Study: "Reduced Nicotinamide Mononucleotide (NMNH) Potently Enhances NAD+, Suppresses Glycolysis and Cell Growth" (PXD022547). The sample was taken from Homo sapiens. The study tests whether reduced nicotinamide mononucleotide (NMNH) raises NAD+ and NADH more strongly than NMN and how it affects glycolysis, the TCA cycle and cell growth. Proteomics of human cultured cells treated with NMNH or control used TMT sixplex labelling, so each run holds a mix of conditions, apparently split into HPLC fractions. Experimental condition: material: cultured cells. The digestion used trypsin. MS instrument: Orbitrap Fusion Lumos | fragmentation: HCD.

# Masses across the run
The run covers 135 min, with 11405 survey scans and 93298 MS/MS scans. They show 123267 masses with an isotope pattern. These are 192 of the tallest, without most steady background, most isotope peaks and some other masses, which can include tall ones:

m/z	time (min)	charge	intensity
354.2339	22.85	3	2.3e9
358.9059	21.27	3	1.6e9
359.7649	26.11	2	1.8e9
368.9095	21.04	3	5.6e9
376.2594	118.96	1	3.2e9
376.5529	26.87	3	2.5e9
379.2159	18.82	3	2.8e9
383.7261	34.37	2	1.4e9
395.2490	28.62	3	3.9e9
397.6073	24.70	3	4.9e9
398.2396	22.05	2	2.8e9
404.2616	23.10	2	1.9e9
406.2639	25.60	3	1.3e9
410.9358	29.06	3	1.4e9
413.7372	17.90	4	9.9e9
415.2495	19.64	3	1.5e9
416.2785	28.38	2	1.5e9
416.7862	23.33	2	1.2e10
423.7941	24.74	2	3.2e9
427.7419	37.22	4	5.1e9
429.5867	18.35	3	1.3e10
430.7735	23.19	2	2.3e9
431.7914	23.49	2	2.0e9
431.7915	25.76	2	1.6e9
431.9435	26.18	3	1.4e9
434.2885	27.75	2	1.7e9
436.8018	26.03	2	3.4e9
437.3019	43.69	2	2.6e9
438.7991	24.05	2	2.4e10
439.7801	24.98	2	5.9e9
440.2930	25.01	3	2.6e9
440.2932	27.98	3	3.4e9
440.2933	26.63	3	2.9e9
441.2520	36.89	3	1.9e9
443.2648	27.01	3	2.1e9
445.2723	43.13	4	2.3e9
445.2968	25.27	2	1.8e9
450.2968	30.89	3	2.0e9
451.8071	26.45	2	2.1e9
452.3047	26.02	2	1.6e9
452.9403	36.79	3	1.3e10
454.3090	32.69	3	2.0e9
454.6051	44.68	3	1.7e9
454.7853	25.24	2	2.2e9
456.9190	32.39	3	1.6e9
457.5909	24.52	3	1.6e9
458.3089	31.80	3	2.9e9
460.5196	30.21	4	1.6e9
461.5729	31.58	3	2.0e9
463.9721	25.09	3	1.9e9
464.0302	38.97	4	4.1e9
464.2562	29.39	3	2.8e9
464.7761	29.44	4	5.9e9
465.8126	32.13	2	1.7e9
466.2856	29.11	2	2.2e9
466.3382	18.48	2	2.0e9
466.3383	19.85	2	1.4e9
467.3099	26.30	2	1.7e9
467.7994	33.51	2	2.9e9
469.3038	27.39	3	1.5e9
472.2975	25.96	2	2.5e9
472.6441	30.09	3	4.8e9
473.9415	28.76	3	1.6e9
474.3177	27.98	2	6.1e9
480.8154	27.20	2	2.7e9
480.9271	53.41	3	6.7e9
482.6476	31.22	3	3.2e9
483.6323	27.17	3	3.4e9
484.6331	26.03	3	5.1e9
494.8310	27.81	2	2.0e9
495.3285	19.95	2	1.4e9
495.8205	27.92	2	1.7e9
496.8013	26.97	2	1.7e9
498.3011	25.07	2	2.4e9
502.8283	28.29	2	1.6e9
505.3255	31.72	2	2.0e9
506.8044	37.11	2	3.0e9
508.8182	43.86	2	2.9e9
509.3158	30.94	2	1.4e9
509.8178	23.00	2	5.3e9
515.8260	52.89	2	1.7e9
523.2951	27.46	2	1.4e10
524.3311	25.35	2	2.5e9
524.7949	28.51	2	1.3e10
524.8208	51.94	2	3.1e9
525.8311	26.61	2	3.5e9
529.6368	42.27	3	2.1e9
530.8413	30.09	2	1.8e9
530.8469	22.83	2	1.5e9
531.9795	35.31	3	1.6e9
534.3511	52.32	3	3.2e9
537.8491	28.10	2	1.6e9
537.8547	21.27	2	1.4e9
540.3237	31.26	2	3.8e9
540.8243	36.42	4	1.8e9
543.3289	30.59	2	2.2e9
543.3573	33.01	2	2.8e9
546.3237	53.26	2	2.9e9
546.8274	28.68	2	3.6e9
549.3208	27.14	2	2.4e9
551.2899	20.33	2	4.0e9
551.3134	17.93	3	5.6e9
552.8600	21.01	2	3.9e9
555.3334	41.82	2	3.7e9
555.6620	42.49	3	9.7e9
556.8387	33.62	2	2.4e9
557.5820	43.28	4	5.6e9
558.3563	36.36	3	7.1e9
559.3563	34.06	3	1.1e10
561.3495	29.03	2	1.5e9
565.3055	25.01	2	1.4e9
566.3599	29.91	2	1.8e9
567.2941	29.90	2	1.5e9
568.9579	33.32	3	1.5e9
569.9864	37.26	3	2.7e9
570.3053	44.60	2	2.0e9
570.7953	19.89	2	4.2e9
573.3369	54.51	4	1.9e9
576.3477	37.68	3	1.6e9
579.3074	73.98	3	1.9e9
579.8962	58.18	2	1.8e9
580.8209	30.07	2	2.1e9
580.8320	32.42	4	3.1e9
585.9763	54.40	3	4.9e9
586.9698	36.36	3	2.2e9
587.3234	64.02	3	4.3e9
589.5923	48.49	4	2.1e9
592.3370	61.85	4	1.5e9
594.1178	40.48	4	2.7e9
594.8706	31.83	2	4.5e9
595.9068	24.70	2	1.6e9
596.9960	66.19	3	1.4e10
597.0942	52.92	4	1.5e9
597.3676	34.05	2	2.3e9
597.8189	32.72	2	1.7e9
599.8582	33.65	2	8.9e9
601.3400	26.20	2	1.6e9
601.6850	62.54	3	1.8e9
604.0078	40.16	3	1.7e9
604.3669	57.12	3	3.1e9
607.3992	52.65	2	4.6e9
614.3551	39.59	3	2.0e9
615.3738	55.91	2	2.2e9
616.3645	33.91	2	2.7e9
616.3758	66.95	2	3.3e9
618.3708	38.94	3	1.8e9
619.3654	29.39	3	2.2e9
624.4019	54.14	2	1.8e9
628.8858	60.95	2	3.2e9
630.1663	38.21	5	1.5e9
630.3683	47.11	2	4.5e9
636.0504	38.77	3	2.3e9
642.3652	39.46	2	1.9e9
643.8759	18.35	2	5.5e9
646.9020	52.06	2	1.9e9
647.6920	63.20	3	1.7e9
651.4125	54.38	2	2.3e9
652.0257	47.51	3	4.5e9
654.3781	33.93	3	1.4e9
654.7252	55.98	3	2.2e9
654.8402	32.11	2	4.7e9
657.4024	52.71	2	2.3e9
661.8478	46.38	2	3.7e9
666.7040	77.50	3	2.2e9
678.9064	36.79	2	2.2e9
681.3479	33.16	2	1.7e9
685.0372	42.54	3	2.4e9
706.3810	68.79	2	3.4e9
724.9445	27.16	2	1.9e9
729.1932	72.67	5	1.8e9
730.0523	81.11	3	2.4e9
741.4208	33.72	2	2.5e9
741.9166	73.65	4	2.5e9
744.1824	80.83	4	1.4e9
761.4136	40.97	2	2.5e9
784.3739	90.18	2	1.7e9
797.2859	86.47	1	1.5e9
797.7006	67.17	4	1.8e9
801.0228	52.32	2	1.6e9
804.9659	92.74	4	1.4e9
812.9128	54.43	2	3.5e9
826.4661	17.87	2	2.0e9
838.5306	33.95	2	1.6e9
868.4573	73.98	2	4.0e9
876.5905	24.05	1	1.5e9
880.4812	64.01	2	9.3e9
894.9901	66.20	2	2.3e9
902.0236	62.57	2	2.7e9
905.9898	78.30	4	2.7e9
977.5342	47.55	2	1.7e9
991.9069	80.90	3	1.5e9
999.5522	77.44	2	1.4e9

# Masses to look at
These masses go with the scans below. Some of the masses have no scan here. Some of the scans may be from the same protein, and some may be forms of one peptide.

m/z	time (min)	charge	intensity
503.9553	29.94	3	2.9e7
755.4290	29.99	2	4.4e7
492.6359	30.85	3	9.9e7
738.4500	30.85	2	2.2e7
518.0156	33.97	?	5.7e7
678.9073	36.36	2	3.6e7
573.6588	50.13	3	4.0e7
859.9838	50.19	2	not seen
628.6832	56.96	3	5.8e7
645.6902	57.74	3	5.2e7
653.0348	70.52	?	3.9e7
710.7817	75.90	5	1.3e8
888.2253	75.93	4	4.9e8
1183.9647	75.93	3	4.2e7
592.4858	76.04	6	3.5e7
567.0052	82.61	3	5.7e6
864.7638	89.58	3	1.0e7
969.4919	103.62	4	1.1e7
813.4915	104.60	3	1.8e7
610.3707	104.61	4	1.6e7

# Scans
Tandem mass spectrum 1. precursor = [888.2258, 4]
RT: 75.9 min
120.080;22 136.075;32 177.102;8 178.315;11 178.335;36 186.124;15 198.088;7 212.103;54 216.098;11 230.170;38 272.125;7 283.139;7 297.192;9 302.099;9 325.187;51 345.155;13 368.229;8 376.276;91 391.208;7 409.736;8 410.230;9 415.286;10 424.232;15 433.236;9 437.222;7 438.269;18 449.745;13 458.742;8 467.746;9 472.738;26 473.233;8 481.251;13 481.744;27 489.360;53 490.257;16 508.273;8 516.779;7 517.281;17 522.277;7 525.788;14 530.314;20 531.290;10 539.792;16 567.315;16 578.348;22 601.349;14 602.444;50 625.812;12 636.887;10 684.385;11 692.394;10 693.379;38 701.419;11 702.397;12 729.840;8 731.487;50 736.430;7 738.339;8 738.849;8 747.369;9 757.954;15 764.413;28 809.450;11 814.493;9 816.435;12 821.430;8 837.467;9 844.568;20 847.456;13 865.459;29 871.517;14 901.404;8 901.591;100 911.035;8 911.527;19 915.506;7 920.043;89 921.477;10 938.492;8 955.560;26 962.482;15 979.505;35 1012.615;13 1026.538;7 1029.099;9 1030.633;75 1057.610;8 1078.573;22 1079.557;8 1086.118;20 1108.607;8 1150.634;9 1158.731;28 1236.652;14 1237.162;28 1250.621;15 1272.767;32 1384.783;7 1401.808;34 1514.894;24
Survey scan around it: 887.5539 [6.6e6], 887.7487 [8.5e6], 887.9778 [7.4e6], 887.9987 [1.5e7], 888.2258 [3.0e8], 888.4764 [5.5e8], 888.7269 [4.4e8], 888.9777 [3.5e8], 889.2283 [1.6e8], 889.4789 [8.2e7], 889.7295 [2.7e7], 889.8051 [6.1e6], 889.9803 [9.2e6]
Interpretation: YGK(+229.16)DATNVGDEGGFAPNILENNEALELLK(+229.16)
Probability correct: 0.90
Other contenders: none in contention
Source protein: Beta-enolase (ENO3, P13929)
Assigned peaks: [(376.28, "y1"), (489.36, "y2"), (602.44, "y3"), (731.49, "y4"), (844.57, "y5"), (955.56, "y15++"), (1086.12, "y18++"), (1150.63, "y19++"), (1236.65, "y21++"), (578.35, "b3"), (693.38, "b4"), (764.41, "b5"), (865.46, "b6"), (433.24, "b6++"), (979.51, "b7"), (490.26, "b7++"), (1078.57, "b8"), (539.79, "b8++"), (1250.62, "b10"), (625.81, "b10++"), (747.37, "b13++"), (692.39, "y10-H2O++"), (911.04, "y14-H2O++"), (911.53, "y14-NH3++"), (847.46, "b6-H2O"), (424.23, "b6-H2O++"), (962.48, "b7-NH3"), (481.25, "b7-H2O++"), (481.74, "b7-NH3++"), (738.85, "b13-NH3++"), (837.47, "a6"), (198.09, "int(TN-H2O)"), (212.10, "int(PN)"), (216.10, "int(TN)"), (272.13, "int(VGD)"), (283.14, "int(APN)"), (302.10, "int(GDE)"), (325.19, "int(PNI)"), (415.29, "int(GK(+229.16))"), (438.27, "int(PNIL)"), (530.31, "int(GK(+229.16)D)"), (567.32, "int(PNILE)"), (601.35, "int(GK(+229.16)DA)"), (120.08, "imm(F)"), (136.08, "imm(Y)"), (230.17, "whole tag"), (1237.16, "y21++ isotope")]

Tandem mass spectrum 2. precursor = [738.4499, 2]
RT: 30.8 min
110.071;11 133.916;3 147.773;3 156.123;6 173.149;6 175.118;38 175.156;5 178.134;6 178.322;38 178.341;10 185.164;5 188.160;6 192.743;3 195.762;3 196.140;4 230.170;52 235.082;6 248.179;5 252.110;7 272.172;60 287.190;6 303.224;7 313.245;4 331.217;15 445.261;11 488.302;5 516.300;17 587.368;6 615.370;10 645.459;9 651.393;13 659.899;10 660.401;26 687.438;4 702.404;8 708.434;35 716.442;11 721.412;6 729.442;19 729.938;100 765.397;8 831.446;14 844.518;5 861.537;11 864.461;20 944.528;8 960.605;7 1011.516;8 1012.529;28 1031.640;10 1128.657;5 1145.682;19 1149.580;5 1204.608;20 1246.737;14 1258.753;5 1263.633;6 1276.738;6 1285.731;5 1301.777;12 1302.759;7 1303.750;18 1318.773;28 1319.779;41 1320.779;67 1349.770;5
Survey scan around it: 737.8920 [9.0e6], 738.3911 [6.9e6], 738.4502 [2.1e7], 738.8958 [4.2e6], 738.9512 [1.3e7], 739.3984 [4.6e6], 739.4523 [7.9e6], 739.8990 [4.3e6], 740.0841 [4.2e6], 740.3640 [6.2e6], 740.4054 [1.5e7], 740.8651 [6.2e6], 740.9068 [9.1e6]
Interpretation: (+229.16)-TNAVSEIK(+229.16)R
Probability correct: 0.99
Other contenders: none in contention
Source protein: Drebrin-like protein (DBNL, Q9UJU6)
Assigned peaks: [(175.12, "y1"), (645.46, "y3"), (861.54, "y5"), (960.61, "y6"), (1031.64, "y7"), (1145.68, "y8"), (331.22, "b1"), (445.26, "b2"), (516.30, "b3"), (615.37, "b4"), (702.40, "b5"), (831.45, "b6"), (944.53, "b7"), (1301.78, "b8"), (651.39, "b8++"), (844.52, "y5-NH3"), (1128.66, "y8-NH3"), (303.22, "a1"), (488.30, "a3"), (587.37, "a4"), (729.44, "precursor-H2O++"), (729.94, "precursor-NH3++"), (230.17, "whole tag")]

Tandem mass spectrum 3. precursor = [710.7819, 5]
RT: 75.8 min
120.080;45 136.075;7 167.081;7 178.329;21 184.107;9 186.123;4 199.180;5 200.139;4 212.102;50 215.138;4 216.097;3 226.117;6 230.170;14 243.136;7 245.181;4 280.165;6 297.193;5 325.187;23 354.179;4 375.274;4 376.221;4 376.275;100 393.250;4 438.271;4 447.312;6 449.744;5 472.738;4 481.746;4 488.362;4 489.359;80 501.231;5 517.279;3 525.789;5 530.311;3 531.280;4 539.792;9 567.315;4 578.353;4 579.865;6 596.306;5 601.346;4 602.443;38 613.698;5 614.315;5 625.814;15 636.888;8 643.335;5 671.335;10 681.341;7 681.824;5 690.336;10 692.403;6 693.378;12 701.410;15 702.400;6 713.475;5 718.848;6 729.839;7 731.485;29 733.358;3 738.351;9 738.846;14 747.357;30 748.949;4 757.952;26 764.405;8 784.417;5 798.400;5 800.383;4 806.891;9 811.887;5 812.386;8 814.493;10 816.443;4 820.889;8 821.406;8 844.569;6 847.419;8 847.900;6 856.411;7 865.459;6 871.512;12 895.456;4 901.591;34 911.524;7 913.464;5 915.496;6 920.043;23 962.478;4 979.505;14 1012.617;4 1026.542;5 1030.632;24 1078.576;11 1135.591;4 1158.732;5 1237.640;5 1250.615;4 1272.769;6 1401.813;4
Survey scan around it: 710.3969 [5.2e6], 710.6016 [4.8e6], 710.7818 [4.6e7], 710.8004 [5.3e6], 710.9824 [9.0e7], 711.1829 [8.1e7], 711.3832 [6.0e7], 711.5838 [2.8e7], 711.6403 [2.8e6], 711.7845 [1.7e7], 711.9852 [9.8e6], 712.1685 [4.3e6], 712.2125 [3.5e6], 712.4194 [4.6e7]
The same neutral mass as scan 1, in a different charge state and at about the same time. Shared peaks include that scan's b10, b10++, b13++, y1, y2, y3, y4 and y5.
Interpretation: YGK(+229.16)DATNVGDEGGFAPNILENNEALELLK(+229.16)
Probability correct: 0.90
Other contenders: none in contention
Source protein: Beta-enolase (ENO3, P13929)
Assigned peaks: [(376.28, "y1"), (489.36, "y2"), (245.18, "y2++"), (602.44, "y3"), (731.49, "y4"), (844.57, "y5"), (578.35, "b3"), (693.38, "b4"), (764.41, "b5"), (865.46, "b6"), (979.51, "b7"), (1078.58, "b8"), (539.79, "b8++"), (1135.59, "b9"), (1250.62, "b10"), (625.81, "b10++"), (690.34, "b11++"), (718.85, "b12++"), (747.36, "b13++"), (820.89, "b14++"), (856.41, "b15++"), (713.48, "y4-H2O"), (911.52, "y14-NH3++"), (962.48, "b7-NH3"), (481.75, "b7-NH3++"), (531.28, "b8-NH3++"), (681.82, "b11-NH3++"), (738.35, "b13-H2O++"), (738.85, "b13-NH3++"), (811.89, "b14-H2O++"), (812.39, "b14-NH3++"), (847.90, "b15-NH3++"), (184.11, "int(PN-CO)"), (212.10, "int(PN)"), (215.14, "int(LE-CO)"), (216.10, "int(TN)"), (243.14, "int(LE)"), (325.19, "int(PNI)"), (438.27, "int(PNIL)"), (530.31, "int(GK(+229.16)D)"), (567.32, "int(PNILE)"), (601.35, "int(GK(+229.16)DA)"), (120.08, "imm(F)"), (136.08, "imm(Y)"), (230.17, "whole tag")]

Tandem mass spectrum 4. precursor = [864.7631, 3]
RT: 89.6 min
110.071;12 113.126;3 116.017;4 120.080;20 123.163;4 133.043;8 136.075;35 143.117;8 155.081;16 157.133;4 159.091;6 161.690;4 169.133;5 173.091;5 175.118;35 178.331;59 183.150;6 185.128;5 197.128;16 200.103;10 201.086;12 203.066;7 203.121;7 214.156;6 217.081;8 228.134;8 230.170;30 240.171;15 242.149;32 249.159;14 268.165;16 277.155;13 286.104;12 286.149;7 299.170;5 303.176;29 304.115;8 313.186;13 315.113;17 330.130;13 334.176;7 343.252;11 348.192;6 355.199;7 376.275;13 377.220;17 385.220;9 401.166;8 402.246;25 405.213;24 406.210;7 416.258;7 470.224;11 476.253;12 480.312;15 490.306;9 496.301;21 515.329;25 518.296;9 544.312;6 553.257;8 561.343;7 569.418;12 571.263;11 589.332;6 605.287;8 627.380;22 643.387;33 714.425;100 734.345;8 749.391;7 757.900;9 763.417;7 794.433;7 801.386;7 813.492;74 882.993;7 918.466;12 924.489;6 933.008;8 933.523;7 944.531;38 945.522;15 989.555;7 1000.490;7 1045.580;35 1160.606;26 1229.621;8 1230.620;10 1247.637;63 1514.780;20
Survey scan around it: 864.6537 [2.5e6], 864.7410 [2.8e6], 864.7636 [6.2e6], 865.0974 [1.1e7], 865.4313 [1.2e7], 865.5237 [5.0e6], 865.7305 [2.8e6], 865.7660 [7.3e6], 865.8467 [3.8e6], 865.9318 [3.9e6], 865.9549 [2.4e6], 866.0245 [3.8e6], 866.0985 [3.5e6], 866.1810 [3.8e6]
Interpretation: GAIYLAEEAC(+57.02)PGISDTMVAQLVQR
Probability correct: 0.99
Other contenders: none in contention
Source protein: Serine/threonine-protein kinase 24 (STK24, Q9Y6E0)
Assigned peaks: [(175.12, "y1"), (303.18, "y2"), (402.25, "y3"), (515.33, "y4"), (643.39, "y5"), (714.43, "y6"), (813.49, "y7"), (944.53, "y8"), (1045.58, "y9"), (1160.61, "y10"), (1247.64, "y11"), (757.90, "y14++"), (242.15, "b3"), (405.21, "b4"), (518.30, "b5"), (589.33, "b6"), (286.15, "y2-NH3"), (385.22, "y3-NH3"), (1229.62, "y11-H2O"), (1230.62, "y11-NH3"), (749.39, "y14-NH3++"), (214.16, "a3"), (377.22, "a4"), (155.08, "int(PG)"), (157.13, "int(AI-CO)"), (173.09, "int(AE-CO)"), (185.13, "int(AI)"), (200.10, "int(AQ)"), (201.09, "int(AE)"), (203.07, "int(SD)"), (217.08, "int(DT)"), (228.13, "int(VQ)"), (249.16, "int(IY-CO)"), (268.17, "int(PGI)"), (277.16, "int(IY)"), (286.10, "int(SDT-H2O)"), (299.17, "int(VAQ)"), (304.12, "int(SDT)"), (313.19, "int(AQL)"), (315.11, "int(C(+57.02)PG)"), (330.13, "int(AEE)"), (348.19, "int(AIY)"), (355.20, "int(PGIS)"), (401.17, "int(AEEA)"), (470.22, "int(PGISD)"), (133.04, "imm(C(cam))"), (136.08, "imm(Y)")]

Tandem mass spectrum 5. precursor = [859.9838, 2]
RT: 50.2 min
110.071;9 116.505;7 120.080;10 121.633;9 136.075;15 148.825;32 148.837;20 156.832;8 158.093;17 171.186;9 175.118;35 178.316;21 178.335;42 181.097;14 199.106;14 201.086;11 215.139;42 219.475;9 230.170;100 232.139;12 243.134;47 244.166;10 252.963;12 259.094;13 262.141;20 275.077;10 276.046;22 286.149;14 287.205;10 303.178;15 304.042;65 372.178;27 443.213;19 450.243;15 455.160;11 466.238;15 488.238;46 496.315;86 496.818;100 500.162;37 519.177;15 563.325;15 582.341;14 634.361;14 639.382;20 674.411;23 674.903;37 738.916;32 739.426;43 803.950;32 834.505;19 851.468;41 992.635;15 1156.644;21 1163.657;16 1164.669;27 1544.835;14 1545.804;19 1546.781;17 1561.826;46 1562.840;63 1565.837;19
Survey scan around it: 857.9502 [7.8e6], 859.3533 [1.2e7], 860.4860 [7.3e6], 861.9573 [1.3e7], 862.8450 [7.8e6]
Interpretation: IEEALGDK(+229.16)AIFAGR
Probability correct: 0.99
Other contenders: none in contention
Source protein: Beta-enolase (ENO3, P13929)
Assigned peaks: [(175.12, "y1"), (232.14, "y2"), (303.18, "y3"), (450.24, "y4"), (563.33, "y5"), (634.36, "y6"), (496.32, "y7++"), (1163.66, "y9"), (582.34, "y9++"), (674.41, "y11++"), (738.92, "y12++"), (243.13, "b2"), (372.18, "b3"), (443.21, "b4"), (1156.64, "b9"), (1544.84, "b13"), (158.09, "y1-NH3"), (286.15, "y3-NH3"), (215.14, "a2"), (851.47, "precursor-NH3++"), (120.08, "imm(F)"), (230.17, "whole tag"), (496.82, "y7++ isotope")]

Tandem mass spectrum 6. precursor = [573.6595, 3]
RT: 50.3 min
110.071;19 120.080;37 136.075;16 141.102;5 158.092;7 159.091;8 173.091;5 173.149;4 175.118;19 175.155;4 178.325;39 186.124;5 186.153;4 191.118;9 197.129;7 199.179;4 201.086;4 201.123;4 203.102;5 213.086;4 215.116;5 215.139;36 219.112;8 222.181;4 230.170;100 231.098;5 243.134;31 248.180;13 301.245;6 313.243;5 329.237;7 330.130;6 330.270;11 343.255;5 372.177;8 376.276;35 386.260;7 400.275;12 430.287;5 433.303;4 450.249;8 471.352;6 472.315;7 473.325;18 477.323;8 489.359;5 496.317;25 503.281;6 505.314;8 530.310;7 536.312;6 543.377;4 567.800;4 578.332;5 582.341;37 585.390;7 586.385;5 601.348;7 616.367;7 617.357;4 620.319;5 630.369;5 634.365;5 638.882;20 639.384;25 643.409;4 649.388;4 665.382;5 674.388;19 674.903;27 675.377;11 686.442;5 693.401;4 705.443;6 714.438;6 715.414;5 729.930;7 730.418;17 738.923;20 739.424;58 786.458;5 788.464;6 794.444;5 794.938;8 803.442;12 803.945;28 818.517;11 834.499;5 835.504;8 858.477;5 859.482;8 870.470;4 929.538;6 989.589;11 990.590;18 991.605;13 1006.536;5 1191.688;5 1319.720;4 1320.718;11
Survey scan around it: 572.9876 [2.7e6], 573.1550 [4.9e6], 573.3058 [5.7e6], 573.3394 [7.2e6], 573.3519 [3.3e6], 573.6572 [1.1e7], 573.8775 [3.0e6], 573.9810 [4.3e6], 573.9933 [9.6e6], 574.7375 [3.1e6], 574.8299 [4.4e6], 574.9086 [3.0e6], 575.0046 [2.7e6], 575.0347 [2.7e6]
Same neutral mass as scan 5, at another charge and at about the same time. Recurring here: scan 5's b2, b3, y1, y4, y6, y7++, y9++ and y12++.
Interpretation: IEEALGDK(+229.16)AIFAGR
Probability correct: 0.99
Other contenders: none in contention
Source protein: Beta-enolase (ENO3, P13929)
Assigned peaks: [(175.12, "y1"), (450.25, "y4"), (634.37, "y6"), (496.32, "y7++"), (582.34, "y9++"), (638.88, "y10++"), (738.92, "y12++"), (803.44, "y13++"), (243.13, "b2"), (372.18, "b3"), (158.09, "y1-NH3"), (215.12, "y2-NH3"), (630.37, "y10-NH3++"), (730.42, "y12-NH3++"), (794.44, "y13-H2O++"), (794.94, "y13-NH3++"), (215.14, "a2"), (330.13, "int(EEA)"), (530.31, "int(GDK(+229.16))"), (601.35, "int(GDK(+229.16)A)"), (120.08, "imm(F)"), (230.17, "whole tag"), (639.38, "y10++ isotope")]

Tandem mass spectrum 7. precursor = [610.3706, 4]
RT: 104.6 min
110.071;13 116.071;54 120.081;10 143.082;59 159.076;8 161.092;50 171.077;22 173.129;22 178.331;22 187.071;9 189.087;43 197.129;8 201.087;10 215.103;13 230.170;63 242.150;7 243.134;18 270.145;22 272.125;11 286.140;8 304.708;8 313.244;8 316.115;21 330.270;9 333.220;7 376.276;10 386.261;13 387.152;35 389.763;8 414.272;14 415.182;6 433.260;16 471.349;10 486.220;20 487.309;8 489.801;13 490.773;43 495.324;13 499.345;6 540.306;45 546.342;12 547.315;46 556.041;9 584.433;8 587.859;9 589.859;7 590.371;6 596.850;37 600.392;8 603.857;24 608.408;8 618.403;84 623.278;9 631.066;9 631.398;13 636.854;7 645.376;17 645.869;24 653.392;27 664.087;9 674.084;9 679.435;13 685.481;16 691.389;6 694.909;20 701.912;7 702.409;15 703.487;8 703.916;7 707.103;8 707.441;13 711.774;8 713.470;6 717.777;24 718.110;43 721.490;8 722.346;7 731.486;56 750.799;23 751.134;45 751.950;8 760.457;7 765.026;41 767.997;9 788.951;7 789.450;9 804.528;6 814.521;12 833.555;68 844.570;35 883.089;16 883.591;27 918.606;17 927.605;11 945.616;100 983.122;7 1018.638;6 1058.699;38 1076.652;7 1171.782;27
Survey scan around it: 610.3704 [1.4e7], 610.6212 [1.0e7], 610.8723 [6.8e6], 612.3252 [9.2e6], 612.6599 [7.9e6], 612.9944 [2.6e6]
Interpretation: STVDAEAVHK(+229.16)LLTLIK(+229.16)EL
Probability correct: 0.99
Other contenders: none in contention
Source protein: DNA mismatch repair protein Msh6 (MSH6, P52701)
Assigned peaks: [(618.40, "y3"), (731.49, "y4"), (844.57, "y5"), (945.62, "y6"), (1058.70, "y7"), (1171.78, "y8"), (765.03, "y9++"), (833.56, "y10++"), (556.04, "y10+++"), (883.09, "y11++"), (918.61, "y12++"), (983.12, "y13++"), (1018.64, "y14++"), (679.44, "y14+++"), (717.78, "y15+++"), (750.80, "y16+++"), (189.09, "b2"), (243.13, "y2-H2O"), (600.39, "y3-H2O"), (713.47, "y4-H2O"), (414.27, "y5-NH3++"), (927.61, "y6-H2O"), (171.08, "b2-H2O"), (270.15, "b3-H2O"), (788.95, "b13-H2O++"), (161.09, "a2"), (159.08, "int(DA-CO)"), (187.07, "int(DA)"), (201.09, "int(AE)"), (215.10, "int(VD)"), (272.13, "int(AEA)"), (286.14, "int(VDA)"), (316.12, "int(DAE)"), (387.15, "int(DAEA)"), (415.18, "int(VDAE)"), (471.35, "int(K(+229.16)L)"), (487.31, "int(K(+229.16)E)"), (495.32, "int(HK(+229.16))"), (584.43, "int(K(+229.16)LL)"), (608.41, "int(HK(+229.16)L)"), (685.48, "int(K(+229.16)LLT)"), (721.49, "int(HK(+229.16)LL)"), (110.07, "imm(H)"), (230.17, "whole tag"), (718.11, "y15+++ isotope"), (751.13, "y16+++ isotope"), (789.45, "b13-H2O++ isotope"), (883.59, "y11++ isotope")]

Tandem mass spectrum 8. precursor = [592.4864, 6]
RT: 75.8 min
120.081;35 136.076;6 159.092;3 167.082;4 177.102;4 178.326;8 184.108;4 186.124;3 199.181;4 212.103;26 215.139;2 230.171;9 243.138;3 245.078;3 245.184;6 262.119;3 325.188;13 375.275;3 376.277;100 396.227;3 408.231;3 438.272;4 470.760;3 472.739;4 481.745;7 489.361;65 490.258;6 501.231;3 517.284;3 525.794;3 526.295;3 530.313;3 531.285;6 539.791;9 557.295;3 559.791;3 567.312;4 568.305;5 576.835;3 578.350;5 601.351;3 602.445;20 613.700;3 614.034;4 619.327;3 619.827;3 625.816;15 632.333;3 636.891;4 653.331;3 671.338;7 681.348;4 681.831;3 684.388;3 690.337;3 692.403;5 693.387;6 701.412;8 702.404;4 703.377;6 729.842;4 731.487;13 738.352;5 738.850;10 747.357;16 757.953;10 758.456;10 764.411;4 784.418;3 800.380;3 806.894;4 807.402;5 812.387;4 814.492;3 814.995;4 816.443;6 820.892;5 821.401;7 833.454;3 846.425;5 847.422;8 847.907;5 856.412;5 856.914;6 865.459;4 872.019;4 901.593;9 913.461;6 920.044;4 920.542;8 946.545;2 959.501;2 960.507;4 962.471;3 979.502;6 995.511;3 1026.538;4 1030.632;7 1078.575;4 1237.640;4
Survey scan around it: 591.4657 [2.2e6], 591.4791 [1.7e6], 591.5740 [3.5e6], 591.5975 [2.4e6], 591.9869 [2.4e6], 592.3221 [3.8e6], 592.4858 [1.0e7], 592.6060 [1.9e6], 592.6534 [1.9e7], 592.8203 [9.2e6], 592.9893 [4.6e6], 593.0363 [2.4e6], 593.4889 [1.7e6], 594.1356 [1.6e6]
The same neutral mass as scan 1, in a different charge state and at about the same time. Shared peaks include scan 1's b8, b8++, b10++, b13++, y1, y2, y3 and y4.
Interpretation: YGK(+229.16)DATNVGDEGGFAPNILENNEALELLK(+229.16)
Probability correct: 0.90
Other contenders: none in contention
Source protein: Beta-enolase (ENO3, P13929)
Assigned peaks: [(376.28, "y1"), (489.36, "y2"), (245.18, "y2++"), (602.45, "y3"), (731.49, "y4"), (578.35, "b3"), (764.41, "b5"), (865.46, "b6"), (979.50, "b7"), (490.26, "b7++"), (1078.58, "b8"), (539.79, "b8++"), (568.31, "b9++"), (625.82, "b10++"), (690.34, "b11++"), (747.36, "b13++"), (820.89, "b14++"), (856.41, "b15++"), (946.55, "y15-H2O++"), (962.47, "b7-NH3"), (481.75, "b7-NH3++"), (559.79, "b9-NH3++"), (738.35, "b13-H2O++"), (738.85, "b13-NH3++"), (812.39, "b14-NH3++"), (184.11, "int(PN-CO)"), (212.10, "int(PN)"), (245.08, "int(DE)"), (262.12, "int(GGF)"), (325.19, "int(PNI)"), (396.23, "int(APNI)"), (438.27, "int(PNIL)"), (530.31, "int(GK(+229.16)D)"), (567.31, "int(PNILE)"), (601.35, "int(GK(+229.16)DA)"), (120.08, "imm(F)"), (136.08, "imm(Y)"), (230.17, "whole tag"), (821.40, "b14++ isotope"), (856.91, "b15++ isotope")]

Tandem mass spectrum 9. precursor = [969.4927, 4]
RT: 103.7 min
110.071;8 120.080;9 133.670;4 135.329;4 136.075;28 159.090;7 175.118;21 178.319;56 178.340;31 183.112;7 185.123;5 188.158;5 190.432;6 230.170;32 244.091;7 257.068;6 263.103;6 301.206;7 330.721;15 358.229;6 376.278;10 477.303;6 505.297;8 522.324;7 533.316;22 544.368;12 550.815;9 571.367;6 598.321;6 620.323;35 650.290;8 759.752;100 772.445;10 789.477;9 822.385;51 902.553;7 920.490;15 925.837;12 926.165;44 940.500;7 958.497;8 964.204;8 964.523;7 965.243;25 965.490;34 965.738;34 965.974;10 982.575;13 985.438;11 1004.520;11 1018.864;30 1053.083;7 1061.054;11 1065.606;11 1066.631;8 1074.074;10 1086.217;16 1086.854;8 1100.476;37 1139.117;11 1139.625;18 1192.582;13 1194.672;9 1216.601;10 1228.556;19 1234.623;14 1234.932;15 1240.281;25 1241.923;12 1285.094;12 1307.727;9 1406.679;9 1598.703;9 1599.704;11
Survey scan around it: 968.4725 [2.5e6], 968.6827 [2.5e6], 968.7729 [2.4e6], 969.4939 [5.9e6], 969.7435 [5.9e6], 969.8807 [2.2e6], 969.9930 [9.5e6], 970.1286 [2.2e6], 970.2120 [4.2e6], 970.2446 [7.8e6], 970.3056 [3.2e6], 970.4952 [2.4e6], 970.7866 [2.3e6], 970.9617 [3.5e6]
Interpretation: (+229.16)-AGFDSDYDQALADIRENEQSLLEYLEK(+229.16)QR
Probability correct: 0.99
Other contenders: none in contention
Source protein: DNA mismatch repair protein Msh6 (MSH6, P52701)
Assigned peaks: [(175.12, "y1"), (330.72, "y3++"), (789.48, "y4"), (902.55, "y5"), (1065.61, "y6"), (533.32, "y6++"), (1194.67, "y7"), (1307.73, "y8"), (1004.52, "y14++"), (1139.12, "y16++"), (759.75, "y16+++"), (925.84, "y21+++"), (301.21, "b1"), (358.23, "b2"), (505.30, "b3"), (620.32, "b4"), (822.39, "b6"), (985.44, "b7"), (1100.48, "b8"), (1228.56, "b9"), (1598.70, "b13"), (772.45, "y4-NH3"), (1074.07, "y15-NH3++"), (477.30, "a3"), (965.24, "precursor-NH3++++"), (244.09, "int(DQ)"), (263.10, "int(FD)"), (120.08, "imm(F)"), (136.08, "imm(Y)"), (230.17, "whole tag"), (965.49, "precursor-NH3++++ isotope"), (965.74, "precursor-NH3++++ 2nd isotope"), (1139.63, "y16++ isotope"), (1599.70, "b13 isotope")]

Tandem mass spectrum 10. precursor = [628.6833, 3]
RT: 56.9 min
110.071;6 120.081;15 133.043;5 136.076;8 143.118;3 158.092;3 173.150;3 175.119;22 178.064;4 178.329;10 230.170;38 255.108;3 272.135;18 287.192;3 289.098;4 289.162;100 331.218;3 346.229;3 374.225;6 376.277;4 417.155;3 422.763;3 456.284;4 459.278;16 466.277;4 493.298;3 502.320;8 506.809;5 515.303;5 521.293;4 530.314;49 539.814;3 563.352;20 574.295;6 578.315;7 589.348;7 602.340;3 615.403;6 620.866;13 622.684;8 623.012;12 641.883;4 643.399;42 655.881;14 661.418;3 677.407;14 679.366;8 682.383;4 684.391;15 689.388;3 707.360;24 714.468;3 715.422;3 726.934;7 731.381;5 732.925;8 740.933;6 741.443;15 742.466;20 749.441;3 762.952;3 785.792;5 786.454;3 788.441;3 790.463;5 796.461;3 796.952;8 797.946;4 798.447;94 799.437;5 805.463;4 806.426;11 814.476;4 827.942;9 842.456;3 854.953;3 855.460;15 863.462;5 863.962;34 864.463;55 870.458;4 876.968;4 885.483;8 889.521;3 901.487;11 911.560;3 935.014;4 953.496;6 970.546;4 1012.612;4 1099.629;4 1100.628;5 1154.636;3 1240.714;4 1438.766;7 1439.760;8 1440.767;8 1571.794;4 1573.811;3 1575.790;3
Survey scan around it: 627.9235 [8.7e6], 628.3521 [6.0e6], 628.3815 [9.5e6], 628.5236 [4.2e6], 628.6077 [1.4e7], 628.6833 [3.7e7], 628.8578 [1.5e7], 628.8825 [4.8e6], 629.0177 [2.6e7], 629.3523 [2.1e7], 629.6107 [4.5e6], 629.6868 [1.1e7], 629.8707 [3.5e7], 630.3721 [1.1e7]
Interpretation: (+229.16)-GSFGEVFK(+229.16)GIDNR
Probability correct: 0.99
Other contenders: none in contention
Source protein: Serine/threonine-protein kinase 24 (STK24, Q9Y6E0) (or a close relative)
Assigned peaks: [(175.12, "y1"), (289.16, "y2"), (574.30, "y5"), (466.28, "y6++"), (539.81, "y7++"), (589.35, "y8++"), (682.38, "y10++"), (799.44, "y12++"), (287.19, "b1"), (374.23, "b2"), (521.29, "b3"), (578.32, "b4"), (707.36, "b5"), (806.43, "b6"), (953.50, "b7"), (655.88, "b8++"), (684.39, "b9++"), (740.93, "b10++"), (798.45, "b11++"), (855.46, "b12++"), (158.09, "y1-NH3"), (272.14, "y2-NH3"), (346.23, "a2"), (493.30, "a3"), (679.37, "a5"), (622.68, "precursor-H2O+++"), (623.01, "precursor-NH3+++"), (120.08, "imm(F)"), (230.17, "whole tag")]
Probably co-isolated: (+229.16)-TQAIVC(+57.02)QQLDLTHLK(+229.16)ER/4 at m/z 628.61, with b2 459.28, b3 530.31, b4 643.40, y3 661.42, b5 742.47, y5 911.56, y6 1012.61

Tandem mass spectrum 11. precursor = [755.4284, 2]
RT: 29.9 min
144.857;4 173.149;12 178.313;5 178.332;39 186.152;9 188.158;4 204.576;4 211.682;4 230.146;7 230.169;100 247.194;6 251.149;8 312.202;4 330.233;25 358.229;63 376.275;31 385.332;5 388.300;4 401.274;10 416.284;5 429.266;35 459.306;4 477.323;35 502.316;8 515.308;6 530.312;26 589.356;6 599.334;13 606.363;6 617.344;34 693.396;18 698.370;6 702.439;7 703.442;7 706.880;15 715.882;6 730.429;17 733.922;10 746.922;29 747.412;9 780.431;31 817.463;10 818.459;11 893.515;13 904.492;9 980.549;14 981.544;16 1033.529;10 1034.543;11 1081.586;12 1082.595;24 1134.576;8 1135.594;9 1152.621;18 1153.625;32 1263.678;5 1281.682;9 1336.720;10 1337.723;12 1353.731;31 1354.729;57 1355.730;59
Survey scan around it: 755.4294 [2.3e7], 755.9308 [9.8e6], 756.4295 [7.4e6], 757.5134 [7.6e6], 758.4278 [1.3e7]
Interpretation: (+229.16)-QATSISSETK(+229.16)
Probability correct: 0.99
Other contenders: none in contention
Source protein: DNA mismatch repair protein Msh6 (MSH6, P52701)
Assigned peaks: [(376.28, "y1"), (477.32, "y2"), (606.36, "y3"), (693.40, "y4"), (780.43, "y5"), (893.52, "y6"), (980.55, "y7"), (1081.59, "y8"), (1152.62, "y9"), (358.23, "b1"), (429.27, "b2"), (530.31, "b3"), (617.34, "b4"), (730.43, "b5"), (817.46, "b6"), (904.49, "b7"), (1033.53, "b8"), (1134.58, "b9"), (459.31, "y2-H2O"), (1135.59, "y9-NH3"), (599.33, "b4-H2O"), (330.23, "a1"), (401.27, "a2"), (502.32, "a3"), (702.44, "a5"), (746.92, "precursor-NH3++"), (230.17, "whole tag"), (981.54, "y7 isotope")]

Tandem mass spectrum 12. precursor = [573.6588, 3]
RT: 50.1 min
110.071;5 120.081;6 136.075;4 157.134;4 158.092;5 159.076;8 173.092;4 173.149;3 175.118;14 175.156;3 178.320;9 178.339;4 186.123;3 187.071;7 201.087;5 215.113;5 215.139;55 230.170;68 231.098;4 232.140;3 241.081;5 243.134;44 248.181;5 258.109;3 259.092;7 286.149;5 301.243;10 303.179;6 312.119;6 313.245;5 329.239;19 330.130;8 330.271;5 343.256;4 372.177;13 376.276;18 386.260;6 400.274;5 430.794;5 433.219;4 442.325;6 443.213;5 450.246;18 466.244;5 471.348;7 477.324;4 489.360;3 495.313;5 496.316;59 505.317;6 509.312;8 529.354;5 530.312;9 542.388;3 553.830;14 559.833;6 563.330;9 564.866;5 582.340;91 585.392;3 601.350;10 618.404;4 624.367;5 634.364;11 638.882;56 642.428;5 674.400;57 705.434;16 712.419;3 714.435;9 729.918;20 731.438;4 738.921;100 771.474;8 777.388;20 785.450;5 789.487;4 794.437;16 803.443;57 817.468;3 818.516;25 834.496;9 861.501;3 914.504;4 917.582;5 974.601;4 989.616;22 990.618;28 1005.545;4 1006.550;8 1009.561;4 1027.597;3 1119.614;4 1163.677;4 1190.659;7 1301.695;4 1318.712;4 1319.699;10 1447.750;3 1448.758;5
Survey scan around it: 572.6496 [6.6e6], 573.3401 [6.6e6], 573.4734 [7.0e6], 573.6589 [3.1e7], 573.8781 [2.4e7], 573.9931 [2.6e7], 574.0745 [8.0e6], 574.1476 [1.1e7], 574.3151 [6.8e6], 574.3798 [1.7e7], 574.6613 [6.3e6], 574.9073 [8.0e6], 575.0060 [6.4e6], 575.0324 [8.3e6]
The same neutral mass as scan 5, in a different charge state and at about the same time. Recurring here: that scan's y4, y5, y6, y7++, y9, y9++, y11++ and y12++.
Interpretation: IEEALGDK(+229.16)AIFAGR
Probability correct: 0.99
Other contenders: none in contention
Source protein: Beta-enolase (ENO3, P13929)
Assigned peaks: [(175.12, "y1"), (232.14, "y2"), (303.18, "y3"), (450.25, "y4"), (563.33, "y5"), (634.36, "y6"), (496.32, "y7++"), (553.83, "y8++"), (1163.68, "y9"), (582.34, "y9++"), (638.88, "y10++"), (674.40, "y11++"), (738.92, "y12++"), (803.44, "y13++"), (243.13, "b2"), (372.18, "b3"), (443.21, "b4"), (158.09, "y1-NH3"), (215.11, "y2-NH3"), (286.15, "y3-NH3"), (433.22, "y4-NH3"), (974.60, "y7-NH3"), (729.92, "y12-H2O++"), (794.44, "y13-H2O++"), (215.14, "a2"), (173.09, "int(EA-CO)"), (201.09, "int(EA)"), (231.10, "int(EE-CO)"), (241.08, "int(EE-H2O)"), (259.09, "int(EE)"), (312.12, "int(EEA-H2O)"), (330.13, "int(EEA)"), (530.31, "int(GDK(+229.16))"), (542.39, "int(K(+229.16)AI)"), (601.35, "int(GDK(+229.16)A)"), (120.08, "imm(F)"), (230.17, "whole tag")]

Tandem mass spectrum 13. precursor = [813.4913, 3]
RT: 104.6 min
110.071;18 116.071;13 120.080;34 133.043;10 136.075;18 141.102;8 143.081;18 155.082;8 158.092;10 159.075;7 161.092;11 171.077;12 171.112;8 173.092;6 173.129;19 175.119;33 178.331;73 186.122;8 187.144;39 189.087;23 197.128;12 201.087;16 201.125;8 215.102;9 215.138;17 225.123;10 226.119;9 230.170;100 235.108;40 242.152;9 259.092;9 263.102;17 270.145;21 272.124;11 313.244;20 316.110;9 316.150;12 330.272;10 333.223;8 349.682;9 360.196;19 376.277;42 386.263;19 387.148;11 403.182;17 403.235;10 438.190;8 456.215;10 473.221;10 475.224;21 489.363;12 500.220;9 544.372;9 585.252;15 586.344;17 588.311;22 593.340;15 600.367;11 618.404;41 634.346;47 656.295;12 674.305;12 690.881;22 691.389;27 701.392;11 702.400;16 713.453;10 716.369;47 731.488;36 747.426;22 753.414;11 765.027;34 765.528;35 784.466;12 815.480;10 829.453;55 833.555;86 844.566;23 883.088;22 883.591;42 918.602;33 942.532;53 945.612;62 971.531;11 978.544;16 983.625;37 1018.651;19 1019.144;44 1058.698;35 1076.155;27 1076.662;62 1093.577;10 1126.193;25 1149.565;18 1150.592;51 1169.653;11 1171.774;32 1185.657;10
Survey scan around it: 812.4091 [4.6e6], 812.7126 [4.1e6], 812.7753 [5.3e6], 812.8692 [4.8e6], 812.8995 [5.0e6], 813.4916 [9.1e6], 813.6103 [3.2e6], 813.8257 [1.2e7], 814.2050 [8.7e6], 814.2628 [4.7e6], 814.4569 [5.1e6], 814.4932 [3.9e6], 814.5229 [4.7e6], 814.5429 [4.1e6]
The same neutral mass as scan 7, at another charge and at about the same time. The peaks in common include that scan's y6, y7, y8, y9++, y10++, y11++, y12++ and y14++.
Interpretation: STVDAEAVHK(+229.16)LLTLIK(+229.16)EL
Probability correct: 0.98
Other contenders: none in contention
Source protein: DNA mismatch repair protein Msh6 (MSH6, P52701)
Assigned peaks: [(618.40, "y3"), (731.49, "y4"), (844.57, "y5"), (945.61, "y6"), (1058.70, "y7"), (1171.77, "y8"), (765.03, "y9++"), (833.56, "y10++"), (883.09, "y11++"), (918.60, "y12++"), (1018.65, "y14++"), (1076.16, "y15++"), (189.09, "b2"), (403.18, "b4"), (674.31, "b7"), (634.35, "b10++"), (690.88, "b11++"), (747.43, "b12++"), (171.08, "b2-H2O"), (270.15, "b3-H2O"), (456.22, "b5-H2O"), (585.25, "b6-H2O"), (656.30, "b7-H2O"), (161.09, "a2"), (272.12, "int(AEA)"), (316.15, "int(TVD)"), (387.15, "int(DAEA)"), (110.07, "imm(H)"), (230.17, "whole tag"), (691.39, "b11++ isotope"), (765.53, "y9++ isotope"), (883.59, "y11++ isotope"), (1019.14, "y14++ isotope"), (1076.66, "y15++ isotope")]

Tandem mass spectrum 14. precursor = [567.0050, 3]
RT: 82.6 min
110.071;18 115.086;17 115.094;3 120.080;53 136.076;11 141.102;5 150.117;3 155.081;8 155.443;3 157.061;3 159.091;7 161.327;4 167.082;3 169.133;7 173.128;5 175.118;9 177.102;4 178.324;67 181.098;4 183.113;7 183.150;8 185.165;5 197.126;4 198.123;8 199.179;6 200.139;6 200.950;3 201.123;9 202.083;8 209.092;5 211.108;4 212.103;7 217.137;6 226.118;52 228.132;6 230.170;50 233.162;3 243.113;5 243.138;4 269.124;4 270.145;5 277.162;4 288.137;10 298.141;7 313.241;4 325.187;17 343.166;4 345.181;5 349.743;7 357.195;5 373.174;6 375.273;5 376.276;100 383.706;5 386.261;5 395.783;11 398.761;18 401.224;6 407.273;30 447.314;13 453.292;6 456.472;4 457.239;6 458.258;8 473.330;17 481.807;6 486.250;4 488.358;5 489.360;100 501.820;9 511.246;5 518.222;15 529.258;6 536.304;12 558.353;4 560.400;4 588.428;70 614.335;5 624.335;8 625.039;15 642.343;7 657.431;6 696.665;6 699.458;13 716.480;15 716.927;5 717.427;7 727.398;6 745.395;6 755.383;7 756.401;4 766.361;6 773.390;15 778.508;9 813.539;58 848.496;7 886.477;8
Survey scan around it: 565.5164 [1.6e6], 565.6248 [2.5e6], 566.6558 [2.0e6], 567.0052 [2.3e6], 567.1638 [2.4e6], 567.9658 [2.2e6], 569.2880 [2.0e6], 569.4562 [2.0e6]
Interpretation: LSDGIGVMLPQVLK(+229.16)
Probability correct: 0.99
Other contenders: none in contention
Source protein: DNA mismatch repair protein Msh6 (MSH6, P52701)
Assigned peaks: [(376.28, "y1"), (489.36, "y2"), (588.43, "y3"), (716.48, "y4"), (813.54, "y5"), (407.27, "y5++"), (201.12, "b2"), (373.17, "b4"), (486.25, "b5"), (642.34, "b7"), (773.39, "b8"), (886.48, "b9"), (699.46, "y4-NH3"), (398.76, "y5-NH3++"), (183.11, "b2-H2O"), (298.14, "b3-H2O"), (624.34, "b7-H2O"), (755.38, "b8-H2O"), (173.13, "a2"), (458.26, "a5"), (745.40, "a8"), (198.12, "int(PQ-CO)"), (200.14, "int(QV-CO)"), (226.12, "int(PQ)"), (228.13, "int(QV)"), (288.14, "int(GVM)"), (325.19, "int(PQV)"), (401.22, "int(IGVM)"), (230.17, "whole tag")]

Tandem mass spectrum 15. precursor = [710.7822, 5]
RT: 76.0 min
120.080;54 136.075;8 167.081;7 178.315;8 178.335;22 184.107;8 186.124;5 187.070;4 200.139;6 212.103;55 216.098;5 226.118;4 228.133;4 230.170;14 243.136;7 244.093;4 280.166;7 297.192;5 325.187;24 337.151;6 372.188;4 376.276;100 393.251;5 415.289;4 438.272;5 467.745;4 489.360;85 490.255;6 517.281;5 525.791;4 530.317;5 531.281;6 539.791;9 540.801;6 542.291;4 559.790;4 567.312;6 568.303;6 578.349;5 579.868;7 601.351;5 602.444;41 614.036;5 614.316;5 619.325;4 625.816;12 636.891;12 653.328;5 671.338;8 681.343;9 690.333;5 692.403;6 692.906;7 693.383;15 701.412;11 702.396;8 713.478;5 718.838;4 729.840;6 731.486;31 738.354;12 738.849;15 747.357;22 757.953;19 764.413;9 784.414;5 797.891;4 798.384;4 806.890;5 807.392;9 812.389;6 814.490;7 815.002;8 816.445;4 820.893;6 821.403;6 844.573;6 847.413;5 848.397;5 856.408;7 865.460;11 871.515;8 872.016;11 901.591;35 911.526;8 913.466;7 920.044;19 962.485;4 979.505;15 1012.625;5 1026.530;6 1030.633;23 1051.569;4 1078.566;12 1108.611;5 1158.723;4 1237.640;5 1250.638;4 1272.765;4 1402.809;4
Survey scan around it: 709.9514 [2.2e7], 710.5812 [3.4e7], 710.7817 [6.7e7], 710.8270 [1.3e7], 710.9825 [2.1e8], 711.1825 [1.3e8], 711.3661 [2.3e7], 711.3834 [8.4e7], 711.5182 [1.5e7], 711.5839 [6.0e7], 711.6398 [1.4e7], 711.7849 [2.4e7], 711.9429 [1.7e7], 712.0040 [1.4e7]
Same neutral mass as scan 8, in a different charge state and at about the same time. Recurring here: scan 8's b11++, b13++, b14++, b15++, y1, y2, y3 and y4.
Interpretation: YGK(+229.16)DATNVGDEGGFAPNILENNEALELLK(+229.16)
Probability correct: 0.90
Other contenders: none in contention
Source protein: Beta-enolase (ENO3, P13929)
Assigned peaks: [(376.28, "y1"), (489.36, "y2"), (602.44, "y3"), (731.49, "y4"), (844.57, "y5"), (578.35, "b3"), (693.38, "b4"), (764.41, "b5"), (865.46, "b6"), (979.51, "b7"), (490.26, "b7++"), (1078.57, "b8"), (539.79, "b8++"), (568.30, "b9++"), (625.82, "b10++"), (690.33, "b11++"), (718.84, "b12++"), (747.36, "b13++"), (820.89, "b14++"), (856.41, "b15++"), (713.48, "y4-H2O"), (962.49, "b7-NH3"), (531.28, "b8-NH3++"), (559.79, "b9-NH3++"), (738.35, "b13-H2O++"), (738.85, "b13-NH3++"), (847.41, "b15-H2O++"), (184.11, "int(PN-CO)"), (187.07, "int(DA)"), (200.14, "int(NI-CO)"), (212.10, "int(PN)"), (216.10, "int(TN)"), (228.13, "int(NI)"), (243.14, "int(LE)"), (244.09, "int(EN)"), (325.19, "int(PNI)"), (372.19, "int(TNVG)"), (415.29, "int(GK(+229.16))"), (438.27, "int(PNIL)"), (530.32, "int(GK(+229.16)D)"), (567.31, "int(PNILE)"), (601.35, "int(GK(+229.16)DA)"), (120.08, "imm(F)"), (136.08, "imm(Y)"), (230.17, "whole tag")]

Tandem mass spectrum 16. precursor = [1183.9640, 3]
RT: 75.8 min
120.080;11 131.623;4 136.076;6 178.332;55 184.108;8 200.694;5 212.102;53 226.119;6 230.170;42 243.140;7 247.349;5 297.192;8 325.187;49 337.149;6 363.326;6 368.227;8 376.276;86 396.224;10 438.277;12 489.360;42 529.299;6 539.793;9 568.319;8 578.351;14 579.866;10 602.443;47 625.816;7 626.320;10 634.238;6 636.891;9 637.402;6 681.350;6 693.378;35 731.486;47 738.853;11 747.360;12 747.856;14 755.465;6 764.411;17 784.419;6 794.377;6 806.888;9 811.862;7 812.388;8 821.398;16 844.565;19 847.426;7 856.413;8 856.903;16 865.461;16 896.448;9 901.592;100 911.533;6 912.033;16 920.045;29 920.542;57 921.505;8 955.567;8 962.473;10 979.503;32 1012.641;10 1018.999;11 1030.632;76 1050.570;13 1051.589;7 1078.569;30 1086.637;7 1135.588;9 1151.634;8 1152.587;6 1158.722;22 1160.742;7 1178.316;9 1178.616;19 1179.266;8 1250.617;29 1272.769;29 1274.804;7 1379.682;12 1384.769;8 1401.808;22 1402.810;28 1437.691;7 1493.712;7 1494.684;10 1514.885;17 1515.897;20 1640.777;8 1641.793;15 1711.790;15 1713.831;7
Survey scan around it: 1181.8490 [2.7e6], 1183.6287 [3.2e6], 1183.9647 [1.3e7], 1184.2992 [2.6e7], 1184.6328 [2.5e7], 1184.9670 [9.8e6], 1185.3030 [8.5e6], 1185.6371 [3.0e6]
The same neutral mass as scan 3, at another charge and at about the same time. Recurring here: scan 3's b10++, b13++, b15++, y1, y2, y3, y4 and y5.
Interpretation: YGK(+229.16)DATNVGDEGGFAPNILENNEALELLK(+229.16)
Probability correct: 0.90
Other contenders: none in contention
Source protein: Beta-enolase (ENO3, P13929)
Assigned peaks: [(376.28, "y1"), (489.36, "y2"), (602.44, "y3"), (731.49, "y4"), (844.57, "y5"), (1514.89, "y11"), (578.35, "b3"), (693.38, "b4"), (764.41, "b5"), (865.46, "b6"), (979.50, "b7"), (1078.57, "b8"), (539.79, "b8++"), (1135.59, "b9"), (1250.62, "b10"), (625.82, "b10++"), (1379.68, "b11"), (1493.71, "b13"), (747.36, "b13++"), (1640.78, "b14"), (1711.79, "b15"), (856.41, "b15++"), (1384.77, "y10-NH3"), (962.47, "b7-NH3"), (738.85, "b13-NH3++"), (812.39, "b14-NH3++"), (325.19, "int(PNI)"), (396.22, "int(APNI)"), (120.08, "imm(F)"), (136.08, "imm(Y)"), (230.17, "whole tag"), (626.32, "b10++ isotope"), (747.86, "b13++ isotope"), (1515.90, "y11 isotope"), (1641.79, "b14 isotope")]

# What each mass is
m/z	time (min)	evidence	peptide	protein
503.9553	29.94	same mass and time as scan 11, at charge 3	(+229.16)-QATSISSETK(+229.16)	MSH6
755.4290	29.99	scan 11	(+229.16)-QATSISSETK(+229.16)	MSH6
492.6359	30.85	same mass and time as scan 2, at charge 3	(+229.16)-TNAVSEIK(+229.16)R	DBNL
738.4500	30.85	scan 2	(+229.16)-TNAVSEIK(+229.16)R	DBNL
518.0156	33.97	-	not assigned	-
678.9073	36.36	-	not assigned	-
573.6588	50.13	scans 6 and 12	IEEALGDK(+229.16)AIFAGR	ENO3
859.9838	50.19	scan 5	IEEALGDK(+229.16)AIFAGR	ENO3
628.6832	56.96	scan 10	(+229.16)-GSFGEVFK(+229.16)GIDNR	STK24 (or a close relative)
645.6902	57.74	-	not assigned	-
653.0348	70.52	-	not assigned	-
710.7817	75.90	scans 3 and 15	YGK(+229.16)DATNVGDEGGFAPNILENNEALELLK(+229.16)	ENO3
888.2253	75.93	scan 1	YGK(+229.16)DATNVGDEGGFAPNILENNEALELLK(+229.16)	ENO3
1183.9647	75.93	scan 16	YGK(+229.16)DATNVGDEGGFAPNILENNEALELLK(+229.16)	ENO3
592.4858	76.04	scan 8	YGK(+229.16)DATNVGDEGGFAPNILENNEALELLK(+229.16)	ENO3
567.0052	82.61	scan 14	LSDGIGVMLPQVLK(+229.16)	MSH6
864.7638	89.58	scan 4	GAIYLAEEAC(+57.02)PGISDTMVAQLVQR	STK24
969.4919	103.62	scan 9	(+229.16)-AGFDSDYDQALADIRENEQSLLEYLEK(+229.16)QR	MSH6
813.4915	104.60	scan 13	STVDAEAVHK(+229.16)LLTLIK(+229.16)EL	MSH6
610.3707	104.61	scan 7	STVDAEAVHK(+229.16)LLTLIK(+229.16)EL	MSH6

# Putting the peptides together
- Scans 1, 3, 5, 6, 8, 12, 15 and 16: 2 peptides of Beta-enolase (ENO3, P13929). These scans cover residues 200-228 and 413-426 of its 434 residues.
- Scans 4 and 10: 2 peptides of Serine/threonine-protein kinase 24 (STK24, Q9Y6E0). These scans cover residues 45-57 and 406-429 of its 443 residues. 1 of the peptides could also come from a close relative.
- Scans 7, 9, 11, 13 and 14: 4 peptides of DNA mismatch repair protein Msh6 (MSH6, P52701). These scans cover residues 325-334, 647-660, 931-959 and 1343-1360 of its 1360 residues.